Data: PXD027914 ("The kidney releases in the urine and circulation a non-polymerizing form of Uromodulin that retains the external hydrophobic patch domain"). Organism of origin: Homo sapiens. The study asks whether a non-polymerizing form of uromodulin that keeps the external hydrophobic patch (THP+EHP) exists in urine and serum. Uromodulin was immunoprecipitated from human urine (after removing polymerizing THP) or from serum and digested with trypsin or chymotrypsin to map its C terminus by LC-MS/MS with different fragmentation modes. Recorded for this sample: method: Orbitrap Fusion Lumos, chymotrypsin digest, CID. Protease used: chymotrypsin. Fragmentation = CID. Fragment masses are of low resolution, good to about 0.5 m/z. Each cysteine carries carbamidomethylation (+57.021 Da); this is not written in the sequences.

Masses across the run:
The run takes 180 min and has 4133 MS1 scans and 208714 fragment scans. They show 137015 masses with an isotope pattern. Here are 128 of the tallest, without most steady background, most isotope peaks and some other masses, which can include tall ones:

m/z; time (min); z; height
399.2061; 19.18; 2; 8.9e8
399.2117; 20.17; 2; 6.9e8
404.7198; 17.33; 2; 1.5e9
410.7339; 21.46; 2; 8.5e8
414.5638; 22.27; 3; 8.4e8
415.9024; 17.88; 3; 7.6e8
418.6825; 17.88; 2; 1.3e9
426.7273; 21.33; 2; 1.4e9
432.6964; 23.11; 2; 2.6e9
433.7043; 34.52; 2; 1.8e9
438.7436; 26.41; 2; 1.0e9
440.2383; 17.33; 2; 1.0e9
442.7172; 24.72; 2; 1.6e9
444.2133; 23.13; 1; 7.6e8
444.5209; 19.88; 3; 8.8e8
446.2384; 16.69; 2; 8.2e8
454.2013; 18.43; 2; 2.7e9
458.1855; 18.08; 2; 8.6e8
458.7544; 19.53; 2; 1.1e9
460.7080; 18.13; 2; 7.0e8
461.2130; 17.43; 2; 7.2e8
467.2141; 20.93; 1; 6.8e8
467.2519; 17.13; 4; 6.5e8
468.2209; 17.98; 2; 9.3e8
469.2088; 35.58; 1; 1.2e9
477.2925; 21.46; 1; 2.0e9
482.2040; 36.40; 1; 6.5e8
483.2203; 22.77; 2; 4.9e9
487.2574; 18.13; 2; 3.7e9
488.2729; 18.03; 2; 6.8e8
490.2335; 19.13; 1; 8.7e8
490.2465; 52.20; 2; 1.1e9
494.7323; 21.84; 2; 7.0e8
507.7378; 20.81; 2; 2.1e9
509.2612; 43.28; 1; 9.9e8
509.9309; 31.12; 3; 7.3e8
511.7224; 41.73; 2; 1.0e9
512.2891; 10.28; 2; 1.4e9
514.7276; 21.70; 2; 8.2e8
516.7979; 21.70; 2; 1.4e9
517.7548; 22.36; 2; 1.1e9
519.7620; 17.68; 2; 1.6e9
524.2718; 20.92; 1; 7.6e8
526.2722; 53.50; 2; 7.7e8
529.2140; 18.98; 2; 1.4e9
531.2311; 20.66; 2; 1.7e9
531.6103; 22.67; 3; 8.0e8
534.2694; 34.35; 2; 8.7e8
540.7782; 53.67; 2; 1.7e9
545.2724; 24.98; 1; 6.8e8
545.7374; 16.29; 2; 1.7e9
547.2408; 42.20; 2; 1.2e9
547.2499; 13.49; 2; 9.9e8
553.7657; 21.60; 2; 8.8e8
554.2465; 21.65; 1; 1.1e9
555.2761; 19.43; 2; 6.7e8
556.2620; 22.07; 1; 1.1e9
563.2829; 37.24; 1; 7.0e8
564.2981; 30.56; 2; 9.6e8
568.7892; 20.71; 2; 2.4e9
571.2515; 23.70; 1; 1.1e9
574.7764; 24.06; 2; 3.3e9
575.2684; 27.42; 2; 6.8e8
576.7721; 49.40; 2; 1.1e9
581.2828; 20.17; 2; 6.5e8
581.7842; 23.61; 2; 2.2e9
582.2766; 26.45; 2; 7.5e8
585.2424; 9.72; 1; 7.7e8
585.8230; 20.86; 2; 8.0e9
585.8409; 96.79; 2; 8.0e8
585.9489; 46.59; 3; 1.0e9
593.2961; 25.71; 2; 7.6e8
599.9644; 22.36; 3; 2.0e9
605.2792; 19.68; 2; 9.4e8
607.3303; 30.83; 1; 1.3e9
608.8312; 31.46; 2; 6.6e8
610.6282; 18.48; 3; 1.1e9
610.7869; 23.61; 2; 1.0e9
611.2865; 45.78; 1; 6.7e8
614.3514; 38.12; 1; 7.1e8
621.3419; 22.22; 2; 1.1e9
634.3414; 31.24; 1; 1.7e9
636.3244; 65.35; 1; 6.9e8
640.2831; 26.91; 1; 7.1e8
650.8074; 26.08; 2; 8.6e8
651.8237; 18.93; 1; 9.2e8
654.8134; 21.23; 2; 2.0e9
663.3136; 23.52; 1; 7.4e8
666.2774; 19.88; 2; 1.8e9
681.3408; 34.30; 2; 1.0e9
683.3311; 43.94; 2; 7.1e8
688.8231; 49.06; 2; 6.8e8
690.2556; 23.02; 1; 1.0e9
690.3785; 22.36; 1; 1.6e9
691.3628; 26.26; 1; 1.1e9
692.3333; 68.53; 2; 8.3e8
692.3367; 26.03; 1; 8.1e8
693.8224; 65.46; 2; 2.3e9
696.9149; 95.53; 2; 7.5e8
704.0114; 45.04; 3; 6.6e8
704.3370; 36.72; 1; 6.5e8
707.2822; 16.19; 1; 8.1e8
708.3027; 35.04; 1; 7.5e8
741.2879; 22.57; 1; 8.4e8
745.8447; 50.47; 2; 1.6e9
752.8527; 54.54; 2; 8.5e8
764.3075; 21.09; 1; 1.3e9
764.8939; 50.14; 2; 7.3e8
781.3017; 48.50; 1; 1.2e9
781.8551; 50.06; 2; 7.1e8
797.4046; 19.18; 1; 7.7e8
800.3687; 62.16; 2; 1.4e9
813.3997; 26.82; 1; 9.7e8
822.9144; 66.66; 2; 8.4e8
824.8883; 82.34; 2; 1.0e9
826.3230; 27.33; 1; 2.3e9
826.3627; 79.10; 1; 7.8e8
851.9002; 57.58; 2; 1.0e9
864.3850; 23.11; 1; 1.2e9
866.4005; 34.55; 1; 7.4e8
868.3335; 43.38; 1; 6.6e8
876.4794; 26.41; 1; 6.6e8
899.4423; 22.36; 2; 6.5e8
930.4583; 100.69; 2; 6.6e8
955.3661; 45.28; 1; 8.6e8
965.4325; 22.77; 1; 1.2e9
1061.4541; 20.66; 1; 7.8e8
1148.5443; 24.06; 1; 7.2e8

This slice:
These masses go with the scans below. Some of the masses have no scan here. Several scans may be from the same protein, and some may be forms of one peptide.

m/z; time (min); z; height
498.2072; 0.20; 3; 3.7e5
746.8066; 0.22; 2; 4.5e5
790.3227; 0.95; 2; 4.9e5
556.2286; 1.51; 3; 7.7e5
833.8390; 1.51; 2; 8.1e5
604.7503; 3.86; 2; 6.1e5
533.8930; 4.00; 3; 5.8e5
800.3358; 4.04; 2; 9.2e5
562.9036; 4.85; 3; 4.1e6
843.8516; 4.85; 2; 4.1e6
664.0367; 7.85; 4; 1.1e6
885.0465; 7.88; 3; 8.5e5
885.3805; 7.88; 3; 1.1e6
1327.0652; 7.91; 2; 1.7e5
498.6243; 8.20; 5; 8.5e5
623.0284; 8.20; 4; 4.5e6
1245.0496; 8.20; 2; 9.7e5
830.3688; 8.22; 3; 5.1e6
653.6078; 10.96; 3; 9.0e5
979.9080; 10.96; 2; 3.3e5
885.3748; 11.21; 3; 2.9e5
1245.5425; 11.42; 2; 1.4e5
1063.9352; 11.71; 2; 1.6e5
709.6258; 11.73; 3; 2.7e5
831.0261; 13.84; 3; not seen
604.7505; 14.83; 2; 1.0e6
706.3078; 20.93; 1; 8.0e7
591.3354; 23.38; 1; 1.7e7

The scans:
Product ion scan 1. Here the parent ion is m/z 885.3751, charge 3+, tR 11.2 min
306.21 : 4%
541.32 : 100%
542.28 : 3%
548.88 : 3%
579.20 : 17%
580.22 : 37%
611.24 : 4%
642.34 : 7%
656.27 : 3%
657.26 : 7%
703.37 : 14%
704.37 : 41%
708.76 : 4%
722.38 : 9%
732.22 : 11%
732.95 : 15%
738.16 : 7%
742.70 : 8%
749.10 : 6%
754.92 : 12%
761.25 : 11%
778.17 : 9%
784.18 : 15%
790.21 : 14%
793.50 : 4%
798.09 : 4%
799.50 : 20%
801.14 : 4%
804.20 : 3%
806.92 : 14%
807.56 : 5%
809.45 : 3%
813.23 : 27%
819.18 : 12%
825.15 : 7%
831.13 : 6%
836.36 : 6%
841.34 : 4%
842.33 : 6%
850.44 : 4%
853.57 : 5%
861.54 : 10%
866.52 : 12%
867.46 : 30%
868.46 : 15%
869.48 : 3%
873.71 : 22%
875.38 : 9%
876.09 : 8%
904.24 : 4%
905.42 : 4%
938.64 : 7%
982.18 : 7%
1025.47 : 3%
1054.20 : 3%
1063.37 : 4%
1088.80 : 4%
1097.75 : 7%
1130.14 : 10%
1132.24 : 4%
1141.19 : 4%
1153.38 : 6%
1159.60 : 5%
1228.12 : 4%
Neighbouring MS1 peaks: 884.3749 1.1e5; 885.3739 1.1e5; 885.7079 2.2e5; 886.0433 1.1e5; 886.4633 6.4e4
Candidate peptides:
* EQ(+0.98)HGSRSGQSSRGEQHGSSSGSSSSY - 40%
* EQHGSRSGQ(+0.98)SSRGEQHGSSSGSSSSY - 20%
* EQHGSRSGQSSRGEQ(+0.98)HGSSSGSSSSY - 20%
* another sequence or form - 20%
Too few site-determining ions to place the modification firmly.
From: Hornerin (HRNR, Q86YZ3), a common contaminant, if the peptide is right
Peaks accounted for (best match): y7-H2O 656.27, y8 761.25, y24³⁺ 799.50, b15²⁺ 806.92, b16-H2O²⁺ 866.52, b16²⁺ 875.38, y10 905.42, y23²⁺ 1130.14

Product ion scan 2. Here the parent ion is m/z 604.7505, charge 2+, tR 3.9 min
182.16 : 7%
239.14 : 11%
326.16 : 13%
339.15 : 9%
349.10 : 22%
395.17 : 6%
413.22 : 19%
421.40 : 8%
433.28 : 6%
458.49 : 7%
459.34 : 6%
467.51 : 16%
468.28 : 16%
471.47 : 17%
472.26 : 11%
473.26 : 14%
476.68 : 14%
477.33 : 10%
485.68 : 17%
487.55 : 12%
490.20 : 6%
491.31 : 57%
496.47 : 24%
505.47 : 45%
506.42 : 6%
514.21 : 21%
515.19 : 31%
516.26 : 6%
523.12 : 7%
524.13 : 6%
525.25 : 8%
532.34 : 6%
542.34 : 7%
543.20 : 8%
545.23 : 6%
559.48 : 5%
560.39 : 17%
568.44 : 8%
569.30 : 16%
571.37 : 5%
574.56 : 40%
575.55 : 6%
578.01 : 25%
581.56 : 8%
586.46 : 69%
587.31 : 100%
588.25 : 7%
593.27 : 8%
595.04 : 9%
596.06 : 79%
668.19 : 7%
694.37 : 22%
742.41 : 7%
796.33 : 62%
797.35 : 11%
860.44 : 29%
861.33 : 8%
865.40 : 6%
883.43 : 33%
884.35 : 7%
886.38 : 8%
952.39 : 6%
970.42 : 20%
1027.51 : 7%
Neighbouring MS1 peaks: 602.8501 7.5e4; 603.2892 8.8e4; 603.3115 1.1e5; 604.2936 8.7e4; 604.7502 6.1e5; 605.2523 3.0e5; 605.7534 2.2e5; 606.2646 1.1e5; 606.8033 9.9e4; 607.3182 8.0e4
Candidate peptides:
* GQHGSGSGQSSGY - 99%
From: Hornerin (HRNR, Q86YZ3), a common contaminant
Peaks accounted for: y1 182.16, y2 239.14, y3 326.16, y4-H2O 395.17, y4 413.22, b12²⁺ 514.21, b7-H2O 593.27, parent-H2O²⁺ 596.06, y8 742.41, b9 796.33, b9 isotope 797.35, b10-H2O 865.40, b10 883.43, b10 isotope 884.35, y10 886.38, b11-H2O 952.39, b11 970.42, b12 1027.51

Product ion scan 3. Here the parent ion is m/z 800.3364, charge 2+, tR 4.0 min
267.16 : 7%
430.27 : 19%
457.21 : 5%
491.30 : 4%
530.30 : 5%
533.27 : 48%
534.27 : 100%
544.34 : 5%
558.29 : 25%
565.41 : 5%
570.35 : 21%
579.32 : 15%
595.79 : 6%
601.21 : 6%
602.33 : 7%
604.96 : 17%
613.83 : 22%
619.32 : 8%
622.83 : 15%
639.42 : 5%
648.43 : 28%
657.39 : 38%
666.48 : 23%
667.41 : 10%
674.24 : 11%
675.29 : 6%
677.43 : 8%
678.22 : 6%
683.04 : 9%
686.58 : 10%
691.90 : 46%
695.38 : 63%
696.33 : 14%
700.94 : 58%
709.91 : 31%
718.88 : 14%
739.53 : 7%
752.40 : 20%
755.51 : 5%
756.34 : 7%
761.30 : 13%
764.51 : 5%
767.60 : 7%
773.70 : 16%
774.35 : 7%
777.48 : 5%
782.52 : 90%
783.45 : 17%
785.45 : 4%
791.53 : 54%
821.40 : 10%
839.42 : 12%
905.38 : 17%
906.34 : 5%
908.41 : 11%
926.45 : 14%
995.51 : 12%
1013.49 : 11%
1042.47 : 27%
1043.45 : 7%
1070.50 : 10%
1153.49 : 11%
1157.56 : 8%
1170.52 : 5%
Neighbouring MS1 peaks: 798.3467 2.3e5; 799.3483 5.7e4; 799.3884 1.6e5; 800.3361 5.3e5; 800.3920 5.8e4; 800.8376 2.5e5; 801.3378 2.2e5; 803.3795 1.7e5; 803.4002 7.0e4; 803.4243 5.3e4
Candidate peptides:
* SRGEQHGSSSGSSSSY - 99%
From: Hornerin (HRNR, Q86YZ3), a common contaminant
Peaks accounted for: b4 430.27, b5 558.29, b12²⁺ 579.32, b13²⁺ 622.83, b14²⁺ 666.48, y7 674.24, y7 isotope 675.29, b6-H2O 677.43, b6 695.38, b6 isotope 696.33, b15²⁺ 709.91, b7 752.40, y8 761.30, parent-H2O²⁺ 791.53, b8-H2O 821.40, b8 839.42, y10 905.38, y10 isotope 906.34, b9-H2O 908.41, b9 926.45, b10-H2O 995.51, b10 1013.49, y11 1042.47, y11 isotope 1043.45, b11 1070.50, y12-NH3 1153.49, b12 1157.56, y12 1170.52

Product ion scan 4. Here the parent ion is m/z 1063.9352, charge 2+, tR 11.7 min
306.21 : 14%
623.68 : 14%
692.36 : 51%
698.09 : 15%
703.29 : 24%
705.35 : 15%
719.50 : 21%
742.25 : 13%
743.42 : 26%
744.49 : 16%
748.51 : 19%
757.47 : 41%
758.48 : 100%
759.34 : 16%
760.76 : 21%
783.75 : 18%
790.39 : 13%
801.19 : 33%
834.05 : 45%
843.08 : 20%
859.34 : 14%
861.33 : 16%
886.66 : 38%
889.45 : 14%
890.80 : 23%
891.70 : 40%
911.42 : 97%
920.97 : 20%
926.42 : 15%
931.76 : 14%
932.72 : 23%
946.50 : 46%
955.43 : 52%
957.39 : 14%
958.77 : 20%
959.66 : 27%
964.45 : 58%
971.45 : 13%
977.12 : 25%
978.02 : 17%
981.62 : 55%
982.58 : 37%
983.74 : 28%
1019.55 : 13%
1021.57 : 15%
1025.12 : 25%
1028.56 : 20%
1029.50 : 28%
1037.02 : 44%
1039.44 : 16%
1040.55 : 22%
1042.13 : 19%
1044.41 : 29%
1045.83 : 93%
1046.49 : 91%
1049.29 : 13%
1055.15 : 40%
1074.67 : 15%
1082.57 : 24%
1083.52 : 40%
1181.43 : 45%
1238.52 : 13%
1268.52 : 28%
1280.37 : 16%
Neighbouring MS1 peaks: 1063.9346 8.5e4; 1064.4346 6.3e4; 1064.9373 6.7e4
Candidate peptides:
* SSTGQSSSHGQHGSGSSQSSSY - 99%
From: Hornerin (HRNR, Q86YZ3), a common contaminant
Peaks accounted for: y14²⁺ 703.29, b8-NH3 705.35, y16²⁺ 790.39, y17²⁺ 834.05, b9 859.34, b19²⁺ 886.66, y9 889.45, y19²⁺ 926.42, y10 946.50, y20²⁺ 977.12, b11 1044.41, parent-H2O²⁺ 1055.15, y11 1083.52, b12 1181.43, b13 1238.52, y13 1268.52

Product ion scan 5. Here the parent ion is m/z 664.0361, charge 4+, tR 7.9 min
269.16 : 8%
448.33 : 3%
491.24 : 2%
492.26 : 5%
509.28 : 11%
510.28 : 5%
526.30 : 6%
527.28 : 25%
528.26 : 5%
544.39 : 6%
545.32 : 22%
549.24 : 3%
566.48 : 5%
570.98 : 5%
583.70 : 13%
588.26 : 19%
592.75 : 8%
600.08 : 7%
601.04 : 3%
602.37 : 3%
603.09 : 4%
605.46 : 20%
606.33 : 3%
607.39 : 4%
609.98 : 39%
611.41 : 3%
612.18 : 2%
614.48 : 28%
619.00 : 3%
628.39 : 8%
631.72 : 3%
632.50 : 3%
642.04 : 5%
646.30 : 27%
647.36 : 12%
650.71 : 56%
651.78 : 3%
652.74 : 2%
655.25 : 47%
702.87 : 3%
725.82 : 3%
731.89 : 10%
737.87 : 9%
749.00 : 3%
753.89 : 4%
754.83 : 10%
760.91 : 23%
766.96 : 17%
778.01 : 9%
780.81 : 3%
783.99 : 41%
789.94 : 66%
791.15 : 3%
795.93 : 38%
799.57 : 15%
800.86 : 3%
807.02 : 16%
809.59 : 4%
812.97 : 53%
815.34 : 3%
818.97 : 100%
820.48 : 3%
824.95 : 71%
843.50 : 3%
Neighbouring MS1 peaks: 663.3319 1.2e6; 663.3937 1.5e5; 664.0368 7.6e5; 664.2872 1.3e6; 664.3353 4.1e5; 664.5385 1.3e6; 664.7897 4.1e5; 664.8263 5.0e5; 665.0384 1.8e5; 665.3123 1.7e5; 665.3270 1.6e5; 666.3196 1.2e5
Candidate peptides:
* EQHGSRSGQSSRGEQHGSSSGSSSSY - 99%
From: Hornerin (HRNR, Q86YZ3), a common contaminant
Peaks accounted for: y2 269.16, b16³⁺ 583.70, y13²⁺ 650.71, b22³⁺ 737.87, b23³⁺ 766.96, b24³⁺ 795.93, y24³⁺ 799.57, b25³⁺ 824.95

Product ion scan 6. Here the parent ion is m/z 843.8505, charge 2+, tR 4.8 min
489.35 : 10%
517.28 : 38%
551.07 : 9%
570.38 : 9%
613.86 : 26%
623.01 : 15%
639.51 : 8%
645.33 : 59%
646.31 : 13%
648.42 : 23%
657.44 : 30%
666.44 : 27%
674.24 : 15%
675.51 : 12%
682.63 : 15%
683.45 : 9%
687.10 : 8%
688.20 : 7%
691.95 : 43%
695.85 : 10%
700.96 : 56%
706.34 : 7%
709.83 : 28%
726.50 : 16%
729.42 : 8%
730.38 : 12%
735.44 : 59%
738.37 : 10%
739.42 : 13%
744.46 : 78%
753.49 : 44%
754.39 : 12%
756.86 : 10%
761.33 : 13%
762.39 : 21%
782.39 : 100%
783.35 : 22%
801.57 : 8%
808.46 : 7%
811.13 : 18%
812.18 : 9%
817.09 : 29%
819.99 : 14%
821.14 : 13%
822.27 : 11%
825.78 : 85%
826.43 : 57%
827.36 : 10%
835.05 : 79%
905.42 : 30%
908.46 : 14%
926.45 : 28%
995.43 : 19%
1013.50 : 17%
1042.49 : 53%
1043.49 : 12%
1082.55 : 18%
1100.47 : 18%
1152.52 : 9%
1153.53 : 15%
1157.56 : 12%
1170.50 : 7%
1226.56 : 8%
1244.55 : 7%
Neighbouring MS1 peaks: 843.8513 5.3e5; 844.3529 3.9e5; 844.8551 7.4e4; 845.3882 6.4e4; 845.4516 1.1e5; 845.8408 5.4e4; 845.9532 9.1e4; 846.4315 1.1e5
Against scan 3, the neutral mass is about 87.03 Da heavier. Shared peaks include that scan's y7, y8, y10, y11 and y12. Shifted by that mass: scan 3's b4 to 517.28 (b5 here), b5 to 645.33 (b6 here), b6 to 782.39 (b7 here), b8 to 926.45 (b9 here), b9 to 1013.50 (b10 here).
Candidate peptides:
* SSRGEQHGSSSGSSSSY - 99%
From: Hornerin (HRNR, Q86YZ3), a common contaminant
Peaks accounted for: a5 489.35, b5 517.28, b6 645.33, b6 isotope 646.31, y7 674.24, b16²⁺ 753.49, y15²⁺ 756.86, y8 761.33, b7 782.39, b7 isotope 783.35, parent-H2O²⁺ 835.05, y10 905.42, b9-H2O 908.46, b9 926.45, b10-H2O 995.43, b10 1013.50, y11 1042.49, y11 isotope 1043.49, b11-H2O 1082.55, b11 1100.47, y12-H2O 1152.52, b12 1157.56, y12 1170.50, b13-H2O 1226.56, b13 1244.55

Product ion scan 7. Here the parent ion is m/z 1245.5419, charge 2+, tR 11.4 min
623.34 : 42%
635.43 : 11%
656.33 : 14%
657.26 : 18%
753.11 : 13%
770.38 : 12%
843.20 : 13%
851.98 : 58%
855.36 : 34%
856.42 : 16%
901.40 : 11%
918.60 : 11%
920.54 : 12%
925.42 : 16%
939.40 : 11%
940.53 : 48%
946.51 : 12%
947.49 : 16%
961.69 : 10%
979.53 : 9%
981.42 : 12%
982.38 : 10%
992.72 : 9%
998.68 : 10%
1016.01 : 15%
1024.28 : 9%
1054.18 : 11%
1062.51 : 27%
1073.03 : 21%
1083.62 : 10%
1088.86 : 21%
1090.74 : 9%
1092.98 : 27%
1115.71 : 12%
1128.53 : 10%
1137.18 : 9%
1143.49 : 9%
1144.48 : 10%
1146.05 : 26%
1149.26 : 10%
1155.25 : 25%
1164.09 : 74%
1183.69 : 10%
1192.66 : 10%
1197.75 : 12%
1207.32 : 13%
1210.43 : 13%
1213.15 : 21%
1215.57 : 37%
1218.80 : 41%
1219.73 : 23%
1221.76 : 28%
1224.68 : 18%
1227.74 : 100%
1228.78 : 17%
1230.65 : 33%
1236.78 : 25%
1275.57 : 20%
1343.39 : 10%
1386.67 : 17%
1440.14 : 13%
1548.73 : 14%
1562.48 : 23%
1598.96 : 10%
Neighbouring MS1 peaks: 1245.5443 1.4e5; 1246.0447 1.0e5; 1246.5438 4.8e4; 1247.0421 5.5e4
Candidate peptides:
* GQQGSGSGQ(+0.98)SPSRGRHGSGSGHSSSY - 40%
* GQQ(+0.98)GSGSGQSPSRGRHGSGSGHSSSY - 20%
* GQ(+0.98)QGSGSGQSPSRGRHGSGSGHSSSY - 20%
* another sequence or form - 20%
Too few site-determining ions to place the modification firmly.
From: Hornerin (HRNR, Q86YZ3), a common contaminant
Peaks accounted for (best match): b9-H2O 770.38, y17²⁺ 851.98, b18²⁺ 855.36, y10 925.42, y11 1062.51, b13 1215.57, y12 1218.80, y12 isotope 1219.73, parent-H2O²⁺ 1236.78, y13 1275.57, b16-NH3 1548.73

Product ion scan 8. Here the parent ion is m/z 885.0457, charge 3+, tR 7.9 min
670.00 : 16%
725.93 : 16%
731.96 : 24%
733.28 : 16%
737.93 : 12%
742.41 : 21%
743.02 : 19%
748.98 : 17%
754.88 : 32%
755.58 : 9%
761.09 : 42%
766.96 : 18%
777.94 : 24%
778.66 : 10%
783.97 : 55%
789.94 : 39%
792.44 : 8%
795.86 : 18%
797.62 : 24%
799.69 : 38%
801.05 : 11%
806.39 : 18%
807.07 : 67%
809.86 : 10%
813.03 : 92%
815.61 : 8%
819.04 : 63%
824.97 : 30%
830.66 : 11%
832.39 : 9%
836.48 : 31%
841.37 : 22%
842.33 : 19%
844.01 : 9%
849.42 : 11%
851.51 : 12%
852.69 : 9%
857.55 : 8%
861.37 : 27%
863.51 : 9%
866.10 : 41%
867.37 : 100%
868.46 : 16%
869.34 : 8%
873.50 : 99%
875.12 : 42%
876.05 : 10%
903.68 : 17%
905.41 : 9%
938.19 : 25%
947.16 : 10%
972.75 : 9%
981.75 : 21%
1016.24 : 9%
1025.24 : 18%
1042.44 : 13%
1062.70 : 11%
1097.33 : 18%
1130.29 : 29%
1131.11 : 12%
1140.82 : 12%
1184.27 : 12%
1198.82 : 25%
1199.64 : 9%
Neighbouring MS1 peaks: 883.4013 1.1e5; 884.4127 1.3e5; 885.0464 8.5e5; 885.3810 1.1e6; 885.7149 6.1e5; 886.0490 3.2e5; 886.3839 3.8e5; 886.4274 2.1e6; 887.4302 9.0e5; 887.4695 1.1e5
Compared with scan 6, this peptide measures about 966.43 Da heavier. The peaks in common include scan 6's y8, y10 and y11.
Candidate peptides:
* EQHGSRSGQSSRGEQHGSSSGSSSSY - 90%
From: Hornerin (HRNR, Q86YZ3), a common contaminant
Peaks accounted for: b14²⁺ 742.41, y8 761.09, y24³⁺ 799.69, b15²⁺ 806.39, b25³⁺ 824.97, y17²⁺ 844.01, b16²⁺ 875.12, b17²⁺ 903.68, y10 905.41, b18²⁺ 947.16, y11 1042.44, b21²⁺ 1062.70, y23²⁺ 1130.29, y24²⁺ 1198.82

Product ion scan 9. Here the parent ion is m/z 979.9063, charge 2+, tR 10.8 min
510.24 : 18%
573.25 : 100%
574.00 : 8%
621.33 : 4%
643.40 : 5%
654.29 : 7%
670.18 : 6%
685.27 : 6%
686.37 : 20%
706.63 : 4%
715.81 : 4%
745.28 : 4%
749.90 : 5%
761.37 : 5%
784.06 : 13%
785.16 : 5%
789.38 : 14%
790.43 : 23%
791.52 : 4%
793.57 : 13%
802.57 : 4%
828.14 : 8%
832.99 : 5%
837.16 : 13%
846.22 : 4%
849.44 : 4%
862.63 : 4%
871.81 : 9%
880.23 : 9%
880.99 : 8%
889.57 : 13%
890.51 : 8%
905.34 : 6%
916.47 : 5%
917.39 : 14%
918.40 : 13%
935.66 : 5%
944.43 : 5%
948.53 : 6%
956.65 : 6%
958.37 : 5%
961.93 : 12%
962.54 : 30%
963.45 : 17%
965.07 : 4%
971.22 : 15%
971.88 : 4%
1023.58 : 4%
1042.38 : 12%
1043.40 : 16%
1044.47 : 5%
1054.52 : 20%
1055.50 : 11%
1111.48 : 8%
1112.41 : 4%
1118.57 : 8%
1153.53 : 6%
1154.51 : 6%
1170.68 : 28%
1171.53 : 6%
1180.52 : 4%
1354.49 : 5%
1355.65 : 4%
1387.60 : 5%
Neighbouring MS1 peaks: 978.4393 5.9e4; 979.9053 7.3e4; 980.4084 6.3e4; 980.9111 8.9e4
Compared with scan 6, the neutral mass is about 272.11 Da heavier. Shared peaks include that scan's y10 and y11. Shifted by that mass: that scan's b5 to 789.38 (b8 here), b6 to 917.39 (b9 here), b7 to 1054.52 (b10 here).
Candidate peptides:
* SGQSSRGEQHGSSSGSSSSY - 99%
From: Hornerin (HRNR, Q86YZ3), a common contaminant
Peaks accounted for: b8 789.38, b19²⁺ or a9 889.57, y10 905.34, b9 917.39, parent-H2O²⁺ 971.22, y11 1042.38, b10 1054.52, b10 isotope 1055.50, b11 1111.48, b11 isotope 1112.41, y12-NH3 1153.53, b12-H2O 1180.52

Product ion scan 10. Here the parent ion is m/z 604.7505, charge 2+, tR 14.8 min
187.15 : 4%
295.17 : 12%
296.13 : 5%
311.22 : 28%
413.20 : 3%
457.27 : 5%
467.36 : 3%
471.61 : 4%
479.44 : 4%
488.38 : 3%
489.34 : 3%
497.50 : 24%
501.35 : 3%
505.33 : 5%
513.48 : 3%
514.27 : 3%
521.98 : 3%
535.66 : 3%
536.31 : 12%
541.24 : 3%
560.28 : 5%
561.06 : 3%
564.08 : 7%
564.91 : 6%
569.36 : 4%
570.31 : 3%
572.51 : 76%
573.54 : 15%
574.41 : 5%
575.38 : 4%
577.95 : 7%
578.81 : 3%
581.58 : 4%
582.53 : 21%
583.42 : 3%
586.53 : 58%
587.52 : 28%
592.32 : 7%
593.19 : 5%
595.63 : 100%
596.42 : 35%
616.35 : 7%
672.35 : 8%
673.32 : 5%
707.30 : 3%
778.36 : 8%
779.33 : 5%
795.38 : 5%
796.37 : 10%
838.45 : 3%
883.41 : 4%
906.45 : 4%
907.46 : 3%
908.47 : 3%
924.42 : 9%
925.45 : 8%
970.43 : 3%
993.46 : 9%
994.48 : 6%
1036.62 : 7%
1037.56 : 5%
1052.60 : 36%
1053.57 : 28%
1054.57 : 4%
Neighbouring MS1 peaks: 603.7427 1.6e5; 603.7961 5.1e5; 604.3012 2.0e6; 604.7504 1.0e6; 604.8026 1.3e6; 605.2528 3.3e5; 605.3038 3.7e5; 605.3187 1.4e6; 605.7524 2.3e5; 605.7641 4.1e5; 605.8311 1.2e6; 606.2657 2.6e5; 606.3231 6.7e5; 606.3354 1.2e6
Same precursor as scan 2, but 11 min later. The peaks in common include that scan's b9, b10, b11 and y4.
Candidate peptides:
* GQHGSGSGQSSGY - 99%
From: Hornerin (HRNR, Q86YZ3), a common contaminant
Peaks accounted for: a3 295.17, y4 413.20, b5 467.36, y5 541.24, parent-H2O²⁺ 595.63, b9-H2O 778.36, b9 796.37, b10 883.41, b11 970.43

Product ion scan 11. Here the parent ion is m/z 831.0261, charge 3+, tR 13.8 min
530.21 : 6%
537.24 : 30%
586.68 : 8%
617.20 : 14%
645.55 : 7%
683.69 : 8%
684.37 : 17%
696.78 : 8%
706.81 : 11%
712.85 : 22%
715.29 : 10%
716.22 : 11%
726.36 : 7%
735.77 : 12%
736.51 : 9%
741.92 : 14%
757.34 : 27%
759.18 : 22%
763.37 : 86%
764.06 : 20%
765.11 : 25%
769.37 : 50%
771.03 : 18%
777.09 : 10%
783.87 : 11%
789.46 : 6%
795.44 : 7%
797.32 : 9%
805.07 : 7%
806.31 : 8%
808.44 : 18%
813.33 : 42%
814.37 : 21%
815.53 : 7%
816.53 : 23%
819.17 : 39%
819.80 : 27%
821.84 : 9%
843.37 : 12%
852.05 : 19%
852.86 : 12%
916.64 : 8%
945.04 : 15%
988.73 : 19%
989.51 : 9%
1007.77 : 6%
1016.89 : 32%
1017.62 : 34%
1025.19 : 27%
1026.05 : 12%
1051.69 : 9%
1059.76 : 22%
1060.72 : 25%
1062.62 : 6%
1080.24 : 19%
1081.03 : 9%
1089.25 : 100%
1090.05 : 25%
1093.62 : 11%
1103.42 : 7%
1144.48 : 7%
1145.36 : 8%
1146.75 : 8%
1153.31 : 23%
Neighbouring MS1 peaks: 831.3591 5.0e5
Candidate peptides:
* GQQ(+0.98)GSGSGQ(+0.98)SPSRGRHGSGSGHSSSY - 45%
* GQ(+0.98)QGSGSGQ(+0.98)SPSRGRHGSGSGHSSSY - 40%
* another sequence or form - 15%
Too few site-determining ions to place the modification firmly.
From: Hornerin (HRNR, Q86YZ3), a common contaminant
Peaks accounted for (best match): b15²⁺ 715.29, y24³⁺ 769.37, b16²⁺ 783.87, b9 789.46, y16²⁺ 808.44, y17²⁺ 852.05, y18²⁺ 916.64, y19²⁺ 945.04, y20²⁺ 988.73, y21²⁺ 1016.89, b22²⁺ 1025.19, y22²⁺ 1060.72, y11 1062.62, y23²⁺ 1089.25, y24-H2O²⁺ 1144.48

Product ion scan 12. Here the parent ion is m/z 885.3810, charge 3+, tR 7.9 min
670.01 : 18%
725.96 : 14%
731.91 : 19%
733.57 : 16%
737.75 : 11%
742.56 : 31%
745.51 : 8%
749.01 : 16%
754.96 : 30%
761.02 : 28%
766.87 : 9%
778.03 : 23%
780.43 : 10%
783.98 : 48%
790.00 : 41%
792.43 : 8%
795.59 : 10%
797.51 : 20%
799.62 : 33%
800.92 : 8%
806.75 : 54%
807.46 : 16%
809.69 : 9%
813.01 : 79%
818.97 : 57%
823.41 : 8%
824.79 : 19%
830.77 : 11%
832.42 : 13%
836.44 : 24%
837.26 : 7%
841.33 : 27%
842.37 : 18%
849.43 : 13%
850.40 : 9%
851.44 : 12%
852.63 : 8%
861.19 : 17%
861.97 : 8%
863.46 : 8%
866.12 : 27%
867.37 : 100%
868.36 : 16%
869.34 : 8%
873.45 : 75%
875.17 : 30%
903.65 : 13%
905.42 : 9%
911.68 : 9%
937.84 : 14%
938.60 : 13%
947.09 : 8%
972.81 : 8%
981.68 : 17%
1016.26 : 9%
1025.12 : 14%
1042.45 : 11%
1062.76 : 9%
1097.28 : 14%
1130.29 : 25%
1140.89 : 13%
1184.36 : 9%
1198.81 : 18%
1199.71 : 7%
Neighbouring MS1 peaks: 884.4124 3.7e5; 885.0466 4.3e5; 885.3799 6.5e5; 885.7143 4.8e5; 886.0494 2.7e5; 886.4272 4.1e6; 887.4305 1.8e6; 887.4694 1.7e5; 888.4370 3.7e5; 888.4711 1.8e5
Candidate peptides:
* EQHGSRSGQSSRGEQHGSSSGSSSSY via the M+1 peak - 90%
From: Hornerin (HRNR, Q86YZ3), a common contaminant
Peaks accounted for: b14²⁺ 742.56, y24³⁺ 799.62, b15²⁺ 806.75, b16²⁺ 875.17, b17²⁺ 903.65, y10 905.42, b18²⁺ 947.09, y11 1042.45, b21²⁺ 1062.76, y23²⁺ 1130.29, y24²⁺ 1198.81

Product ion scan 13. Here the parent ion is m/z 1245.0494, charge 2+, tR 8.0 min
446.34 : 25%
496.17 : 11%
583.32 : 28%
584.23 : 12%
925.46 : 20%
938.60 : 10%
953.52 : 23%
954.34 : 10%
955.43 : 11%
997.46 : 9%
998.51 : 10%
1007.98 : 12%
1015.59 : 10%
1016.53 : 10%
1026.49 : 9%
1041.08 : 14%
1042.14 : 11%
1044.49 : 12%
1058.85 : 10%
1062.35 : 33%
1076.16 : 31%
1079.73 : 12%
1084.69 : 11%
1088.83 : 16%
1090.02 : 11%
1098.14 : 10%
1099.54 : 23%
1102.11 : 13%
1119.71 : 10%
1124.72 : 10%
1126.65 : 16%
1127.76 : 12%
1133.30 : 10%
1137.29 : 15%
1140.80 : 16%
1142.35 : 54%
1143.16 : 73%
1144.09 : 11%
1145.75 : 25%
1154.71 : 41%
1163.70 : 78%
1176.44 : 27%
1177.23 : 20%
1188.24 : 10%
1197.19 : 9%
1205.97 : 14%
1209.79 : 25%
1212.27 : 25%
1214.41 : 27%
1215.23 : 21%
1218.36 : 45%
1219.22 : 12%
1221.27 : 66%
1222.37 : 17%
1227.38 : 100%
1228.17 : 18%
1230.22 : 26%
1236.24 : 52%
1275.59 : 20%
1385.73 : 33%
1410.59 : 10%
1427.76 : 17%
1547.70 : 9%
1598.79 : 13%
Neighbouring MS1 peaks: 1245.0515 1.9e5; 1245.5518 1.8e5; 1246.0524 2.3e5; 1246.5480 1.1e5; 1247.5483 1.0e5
Candidate peptides:
* GQQGSGSGQSPSRGRHGSGSGHSSSY - 90%
From: Hornerin (HRNR, Q86YZ3), a common contaminant
Peaks accounted for: y10 925.46, y11 1062.35, b25²⁺ 1154.71, b13 1214.41, b13 isotope 1215.23, y12 1218.36, y12 isotope 1219.22, parent-H2O²⁺ 1236.24, y13 1275.59, b15-NH3 1410.59, b15 1427.76, b16-NH3 1547.70

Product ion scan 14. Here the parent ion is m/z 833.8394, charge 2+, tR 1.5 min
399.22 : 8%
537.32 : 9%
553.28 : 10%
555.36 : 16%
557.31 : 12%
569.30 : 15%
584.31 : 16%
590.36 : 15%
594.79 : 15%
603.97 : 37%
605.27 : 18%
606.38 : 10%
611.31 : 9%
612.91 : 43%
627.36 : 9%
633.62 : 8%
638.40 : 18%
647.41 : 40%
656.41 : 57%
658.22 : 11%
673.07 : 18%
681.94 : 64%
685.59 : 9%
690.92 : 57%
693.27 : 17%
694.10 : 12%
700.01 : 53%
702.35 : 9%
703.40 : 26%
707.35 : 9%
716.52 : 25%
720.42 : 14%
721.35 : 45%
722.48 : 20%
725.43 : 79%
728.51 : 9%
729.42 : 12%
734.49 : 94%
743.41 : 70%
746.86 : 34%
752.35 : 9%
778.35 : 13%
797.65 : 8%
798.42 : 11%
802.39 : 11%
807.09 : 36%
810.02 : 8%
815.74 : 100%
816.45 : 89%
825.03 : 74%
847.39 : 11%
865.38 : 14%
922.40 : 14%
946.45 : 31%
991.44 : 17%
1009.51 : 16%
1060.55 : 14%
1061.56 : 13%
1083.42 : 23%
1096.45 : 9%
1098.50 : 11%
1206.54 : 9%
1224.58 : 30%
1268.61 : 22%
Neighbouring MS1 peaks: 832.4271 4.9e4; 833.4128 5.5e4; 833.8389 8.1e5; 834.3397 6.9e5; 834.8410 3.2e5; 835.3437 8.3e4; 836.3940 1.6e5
Compared with scan 4, the neutral mass is about 460.19 Da lighter. Shared peaks include that scan's y10, y11 and y13. Moved by the same mass, divided by the ion's charge: that scan's b9 to 399.22 (b4 here), b11 to 584.31 (b6 here), b12 to 721.35 (b7 here), b13 to 778.35 (b8 here), b19²⁺ to 656.41 (b14²⁺ here).
Candidate peptides:
* SSSHGQHGSGSSQSSSY - 99%
From: Hornerin (HRNR, Q86YZ3), a common contaminant
Peaks accounted for: b4 399.22, y5-H2O 553.28, b6 584.31, b13²⁺ 612.91, b14²⁺ 656.41, y6 658.22, b15²⁺ 700.01, b7-H2O 703.40, b7 721.35, b7 isotope 722.48, b16²⁺ 743.41, y15²⁺ 746.86, b8 778.35, y8 802.39, parent-H2O²⁺ 825.03, b9-H2O 847.39, b9 865.38, b10 922.40, y10 946.45, b11-H2O 991.44, b11 1009.51, y11 1083.42, b12 1096.45, b13-H2O 1206.54, b13 1224.58, y13 1268.61

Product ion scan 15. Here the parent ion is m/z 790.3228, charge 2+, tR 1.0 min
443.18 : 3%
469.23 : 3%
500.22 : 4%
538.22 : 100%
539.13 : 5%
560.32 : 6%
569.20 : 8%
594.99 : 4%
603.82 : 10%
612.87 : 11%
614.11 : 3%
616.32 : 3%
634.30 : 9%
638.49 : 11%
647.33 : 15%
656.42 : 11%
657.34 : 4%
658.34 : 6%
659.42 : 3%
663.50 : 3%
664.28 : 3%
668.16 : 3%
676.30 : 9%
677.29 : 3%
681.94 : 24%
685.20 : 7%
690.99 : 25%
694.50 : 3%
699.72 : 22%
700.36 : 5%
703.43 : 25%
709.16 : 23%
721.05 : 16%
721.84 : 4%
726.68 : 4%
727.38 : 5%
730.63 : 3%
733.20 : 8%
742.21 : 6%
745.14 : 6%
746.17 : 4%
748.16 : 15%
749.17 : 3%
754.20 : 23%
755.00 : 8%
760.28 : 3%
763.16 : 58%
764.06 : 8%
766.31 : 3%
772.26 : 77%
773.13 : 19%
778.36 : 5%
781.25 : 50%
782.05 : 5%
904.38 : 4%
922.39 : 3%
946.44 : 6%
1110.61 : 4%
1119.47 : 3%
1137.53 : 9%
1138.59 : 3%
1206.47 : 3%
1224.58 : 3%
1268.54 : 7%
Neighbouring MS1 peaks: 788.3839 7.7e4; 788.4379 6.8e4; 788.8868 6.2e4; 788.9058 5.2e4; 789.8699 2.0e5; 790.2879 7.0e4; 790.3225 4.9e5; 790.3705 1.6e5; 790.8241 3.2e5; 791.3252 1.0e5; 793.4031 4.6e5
Compared with scan 14, this peptide measures about 87.03 Da lighter. The peaks in common include scan 14's y6, y10 and y13. Moved by the same mass, divided by the ion's charge: that scan's b7 to 634.30 (b6 here), b9 to 778.36 (b8 here), b11 to 922.39 (b10 here), b13 to 1137.53 (b12 here), b14²⁺ to 612.87 (b13²⁺ here).
Candidate peptides:
* SSHGQHGSGSSQSSSY - 99%
From: Hornerin (HRNR, Q86YZ3), a common contaminant
Peaks accounted for: y4 443.18, a5 469.23, b13²⁺ 612.87, b6-H2O 616.32, b6 634.30, b14²⁺ 656.42, y6 658.34, y6 isotope 659.42, y14²⁺ 703.43, y7-H2O 727.38, y7 745.14, b8-H2O 760.28, b8 778.36, parent-H2O²⁺ 781.25, b10-H2O 904.38, b10 922.39, y10 946.44, b12-H2O 1119.47, b12 1137.53, b12 isotope 1138.59, b13-H2O 1206.47, b13 1224.58, y13 1268.54

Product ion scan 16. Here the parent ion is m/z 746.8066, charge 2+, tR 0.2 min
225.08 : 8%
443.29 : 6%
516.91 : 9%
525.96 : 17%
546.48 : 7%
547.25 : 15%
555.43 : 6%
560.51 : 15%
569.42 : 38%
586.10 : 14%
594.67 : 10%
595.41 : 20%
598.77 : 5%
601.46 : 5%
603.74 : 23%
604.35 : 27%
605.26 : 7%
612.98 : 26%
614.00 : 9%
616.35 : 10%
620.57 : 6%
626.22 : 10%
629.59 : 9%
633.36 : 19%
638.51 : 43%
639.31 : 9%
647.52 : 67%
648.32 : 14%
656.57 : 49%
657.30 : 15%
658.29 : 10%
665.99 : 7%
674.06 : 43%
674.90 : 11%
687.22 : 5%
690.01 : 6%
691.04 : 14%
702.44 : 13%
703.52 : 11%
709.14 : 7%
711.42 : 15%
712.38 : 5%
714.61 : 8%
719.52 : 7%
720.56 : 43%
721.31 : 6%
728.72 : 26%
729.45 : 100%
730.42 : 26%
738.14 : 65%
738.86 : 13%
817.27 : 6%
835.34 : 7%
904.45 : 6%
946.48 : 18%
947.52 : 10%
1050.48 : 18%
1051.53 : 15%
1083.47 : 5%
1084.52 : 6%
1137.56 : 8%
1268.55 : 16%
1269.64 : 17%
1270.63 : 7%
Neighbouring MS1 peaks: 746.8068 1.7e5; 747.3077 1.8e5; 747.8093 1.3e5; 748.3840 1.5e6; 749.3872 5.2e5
Against scan 15, this peptide measures about 87.03 Da lighter. Shared peaks include scan 15's y4, y6, y10 and y13. Shifted by that mass, divided by the ion's charge: that scan's b6 to 547.25 (b5 here), b10 to 835.34 (b9 here), b12 to 1050.48 (b11 here), b13 to 1137.56 (b12 here), b13²⁺ to 569.42 (b12²⁺ here).
Candidate peptides:
* SHGQHGSGSSQSSSY - 99%
From: Hornerin (HRNR, Q86YZ3), a common contaminant
Peaks accounted for: b2 225.08, y4 443.29, b11²⁺ 525.96, b5 547.25, b12²⁺ 569.42, b6 604.35, b6 isotope 605.26, b13²⁺ 612.98, b14²⁺ 656.57, y6 658.29, parent-H2O²⁺ 738.14, b9-H2O 817.27, b9 835.34, b10-H2O 904.45, y10 946.48, y10 isotope 947.52, b11 1050.48, y11 1083.47, b12 1137.56, y13 1268.55

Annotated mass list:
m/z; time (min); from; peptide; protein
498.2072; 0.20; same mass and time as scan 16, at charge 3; SHGQHGSGSSQSSSY; HRNR, a contaminant
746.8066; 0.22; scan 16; SHGQHGSGSSQSSSY; HRNR, a contaminant
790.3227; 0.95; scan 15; SSHGQHGSGSSQSSSY; HRNR, a contaminant
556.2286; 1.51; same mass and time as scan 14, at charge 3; SSSHGQHGSGSSQSSSY; HRNR, a contaminant
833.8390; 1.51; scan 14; SSSHGQHGSGSSQSSSY; HRNR, a contaminant
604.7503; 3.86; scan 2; GQHGSGSGQSSGY; HRNR, a contaminant
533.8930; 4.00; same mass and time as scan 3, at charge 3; SRGEQHGSSSGSSSSY; HRNR, a contaminant
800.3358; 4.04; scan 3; SRGEQHGSSSGSSSSY; HRNR, a contaminant
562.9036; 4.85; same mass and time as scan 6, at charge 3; SSRGEQHGSSSGSSSSY; HRNR, a contaminant
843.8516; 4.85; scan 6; SSRGEQHGSSSGSSSSY; HRNR, a contaminant
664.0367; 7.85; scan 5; EQHGSRSGQSSRGEQHGSSSGSSSSY; HRNR, a contaminant
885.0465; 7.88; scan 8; EQHGSRSGQSSRGEQHGSSSGSSSSY; HRNR, a contaminant
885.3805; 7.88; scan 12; EQHGSRSGQSSRGEQHGSSSGSSSSY via the M+1 peak; HRNR, a contaminant
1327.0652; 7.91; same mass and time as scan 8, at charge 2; EQHGSRSGQSSRGEQHGSSSGSSSSY; HRNR, a contaminant
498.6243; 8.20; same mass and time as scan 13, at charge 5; GQQGSGSGQSPSRGRHGSGSGHSSSY; HRNR, a contaminant
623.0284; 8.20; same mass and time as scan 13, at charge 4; GQQGSGSGQSPSRGRHGSGSGHSSSY; HRNR, a contaminant
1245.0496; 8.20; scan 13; GQQGSGSGQSPSRGRHGSGSGHSSSY; HRNR, a contaminant
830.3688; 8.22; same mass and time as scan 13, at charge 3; GQQGSGSGQSPSRGRHGSGSGHSSSY; HRNR, a contaminant
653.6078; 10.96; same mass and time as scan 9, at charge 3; SGQSSRGEQHGSSSGSSSSY; HRNR, a contaminant
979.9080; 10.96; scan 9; SGQSSRGEQHGSSSGSSSSY; HRNR, a contaminant
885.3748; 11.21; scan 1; EQ(+0.98)HGSRSGQSSRGEQHGSSSGSSSSY (only a guess); HRNR, a contaminant, if the peptide is right
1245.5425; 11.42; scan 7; GQQGSGSGQ(+0.98)SPSRGRHGSGSGHSSSY (site uncertain); HRNR, a contaminant
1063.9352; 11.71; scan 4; SSTGQSSSHGQHGSGSSQSSSY; HRNR, a contaminant
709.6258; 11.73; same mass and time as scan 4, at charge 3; SSTGQSSSHGQHGSGSSQSSSY; HRNR, a contaminant
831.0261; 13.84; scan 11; GQQ(+0.98)GSGSGQ(+0.98)SPSRGRHGSGSGHSSSY (site uncertain); HRNR, a contaminant
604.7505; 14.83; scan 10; GQHGSGSGQSSGY; HRNR, a contaminant
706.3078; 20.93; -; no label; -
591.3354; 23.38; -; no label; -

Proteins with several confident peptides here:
- Scans 2, 3, 4, 5, 6, 7, 8, 9, 10, 11, 12, 13, 14, 15 and 16: 10 peptides of Hornerin (HRNR, Q86YZ3), a common contaminant. These scans cover residues 1798-1845, 1898-1923 and 2786-2798 of its 2850 residues. Scan 1 may belong here too.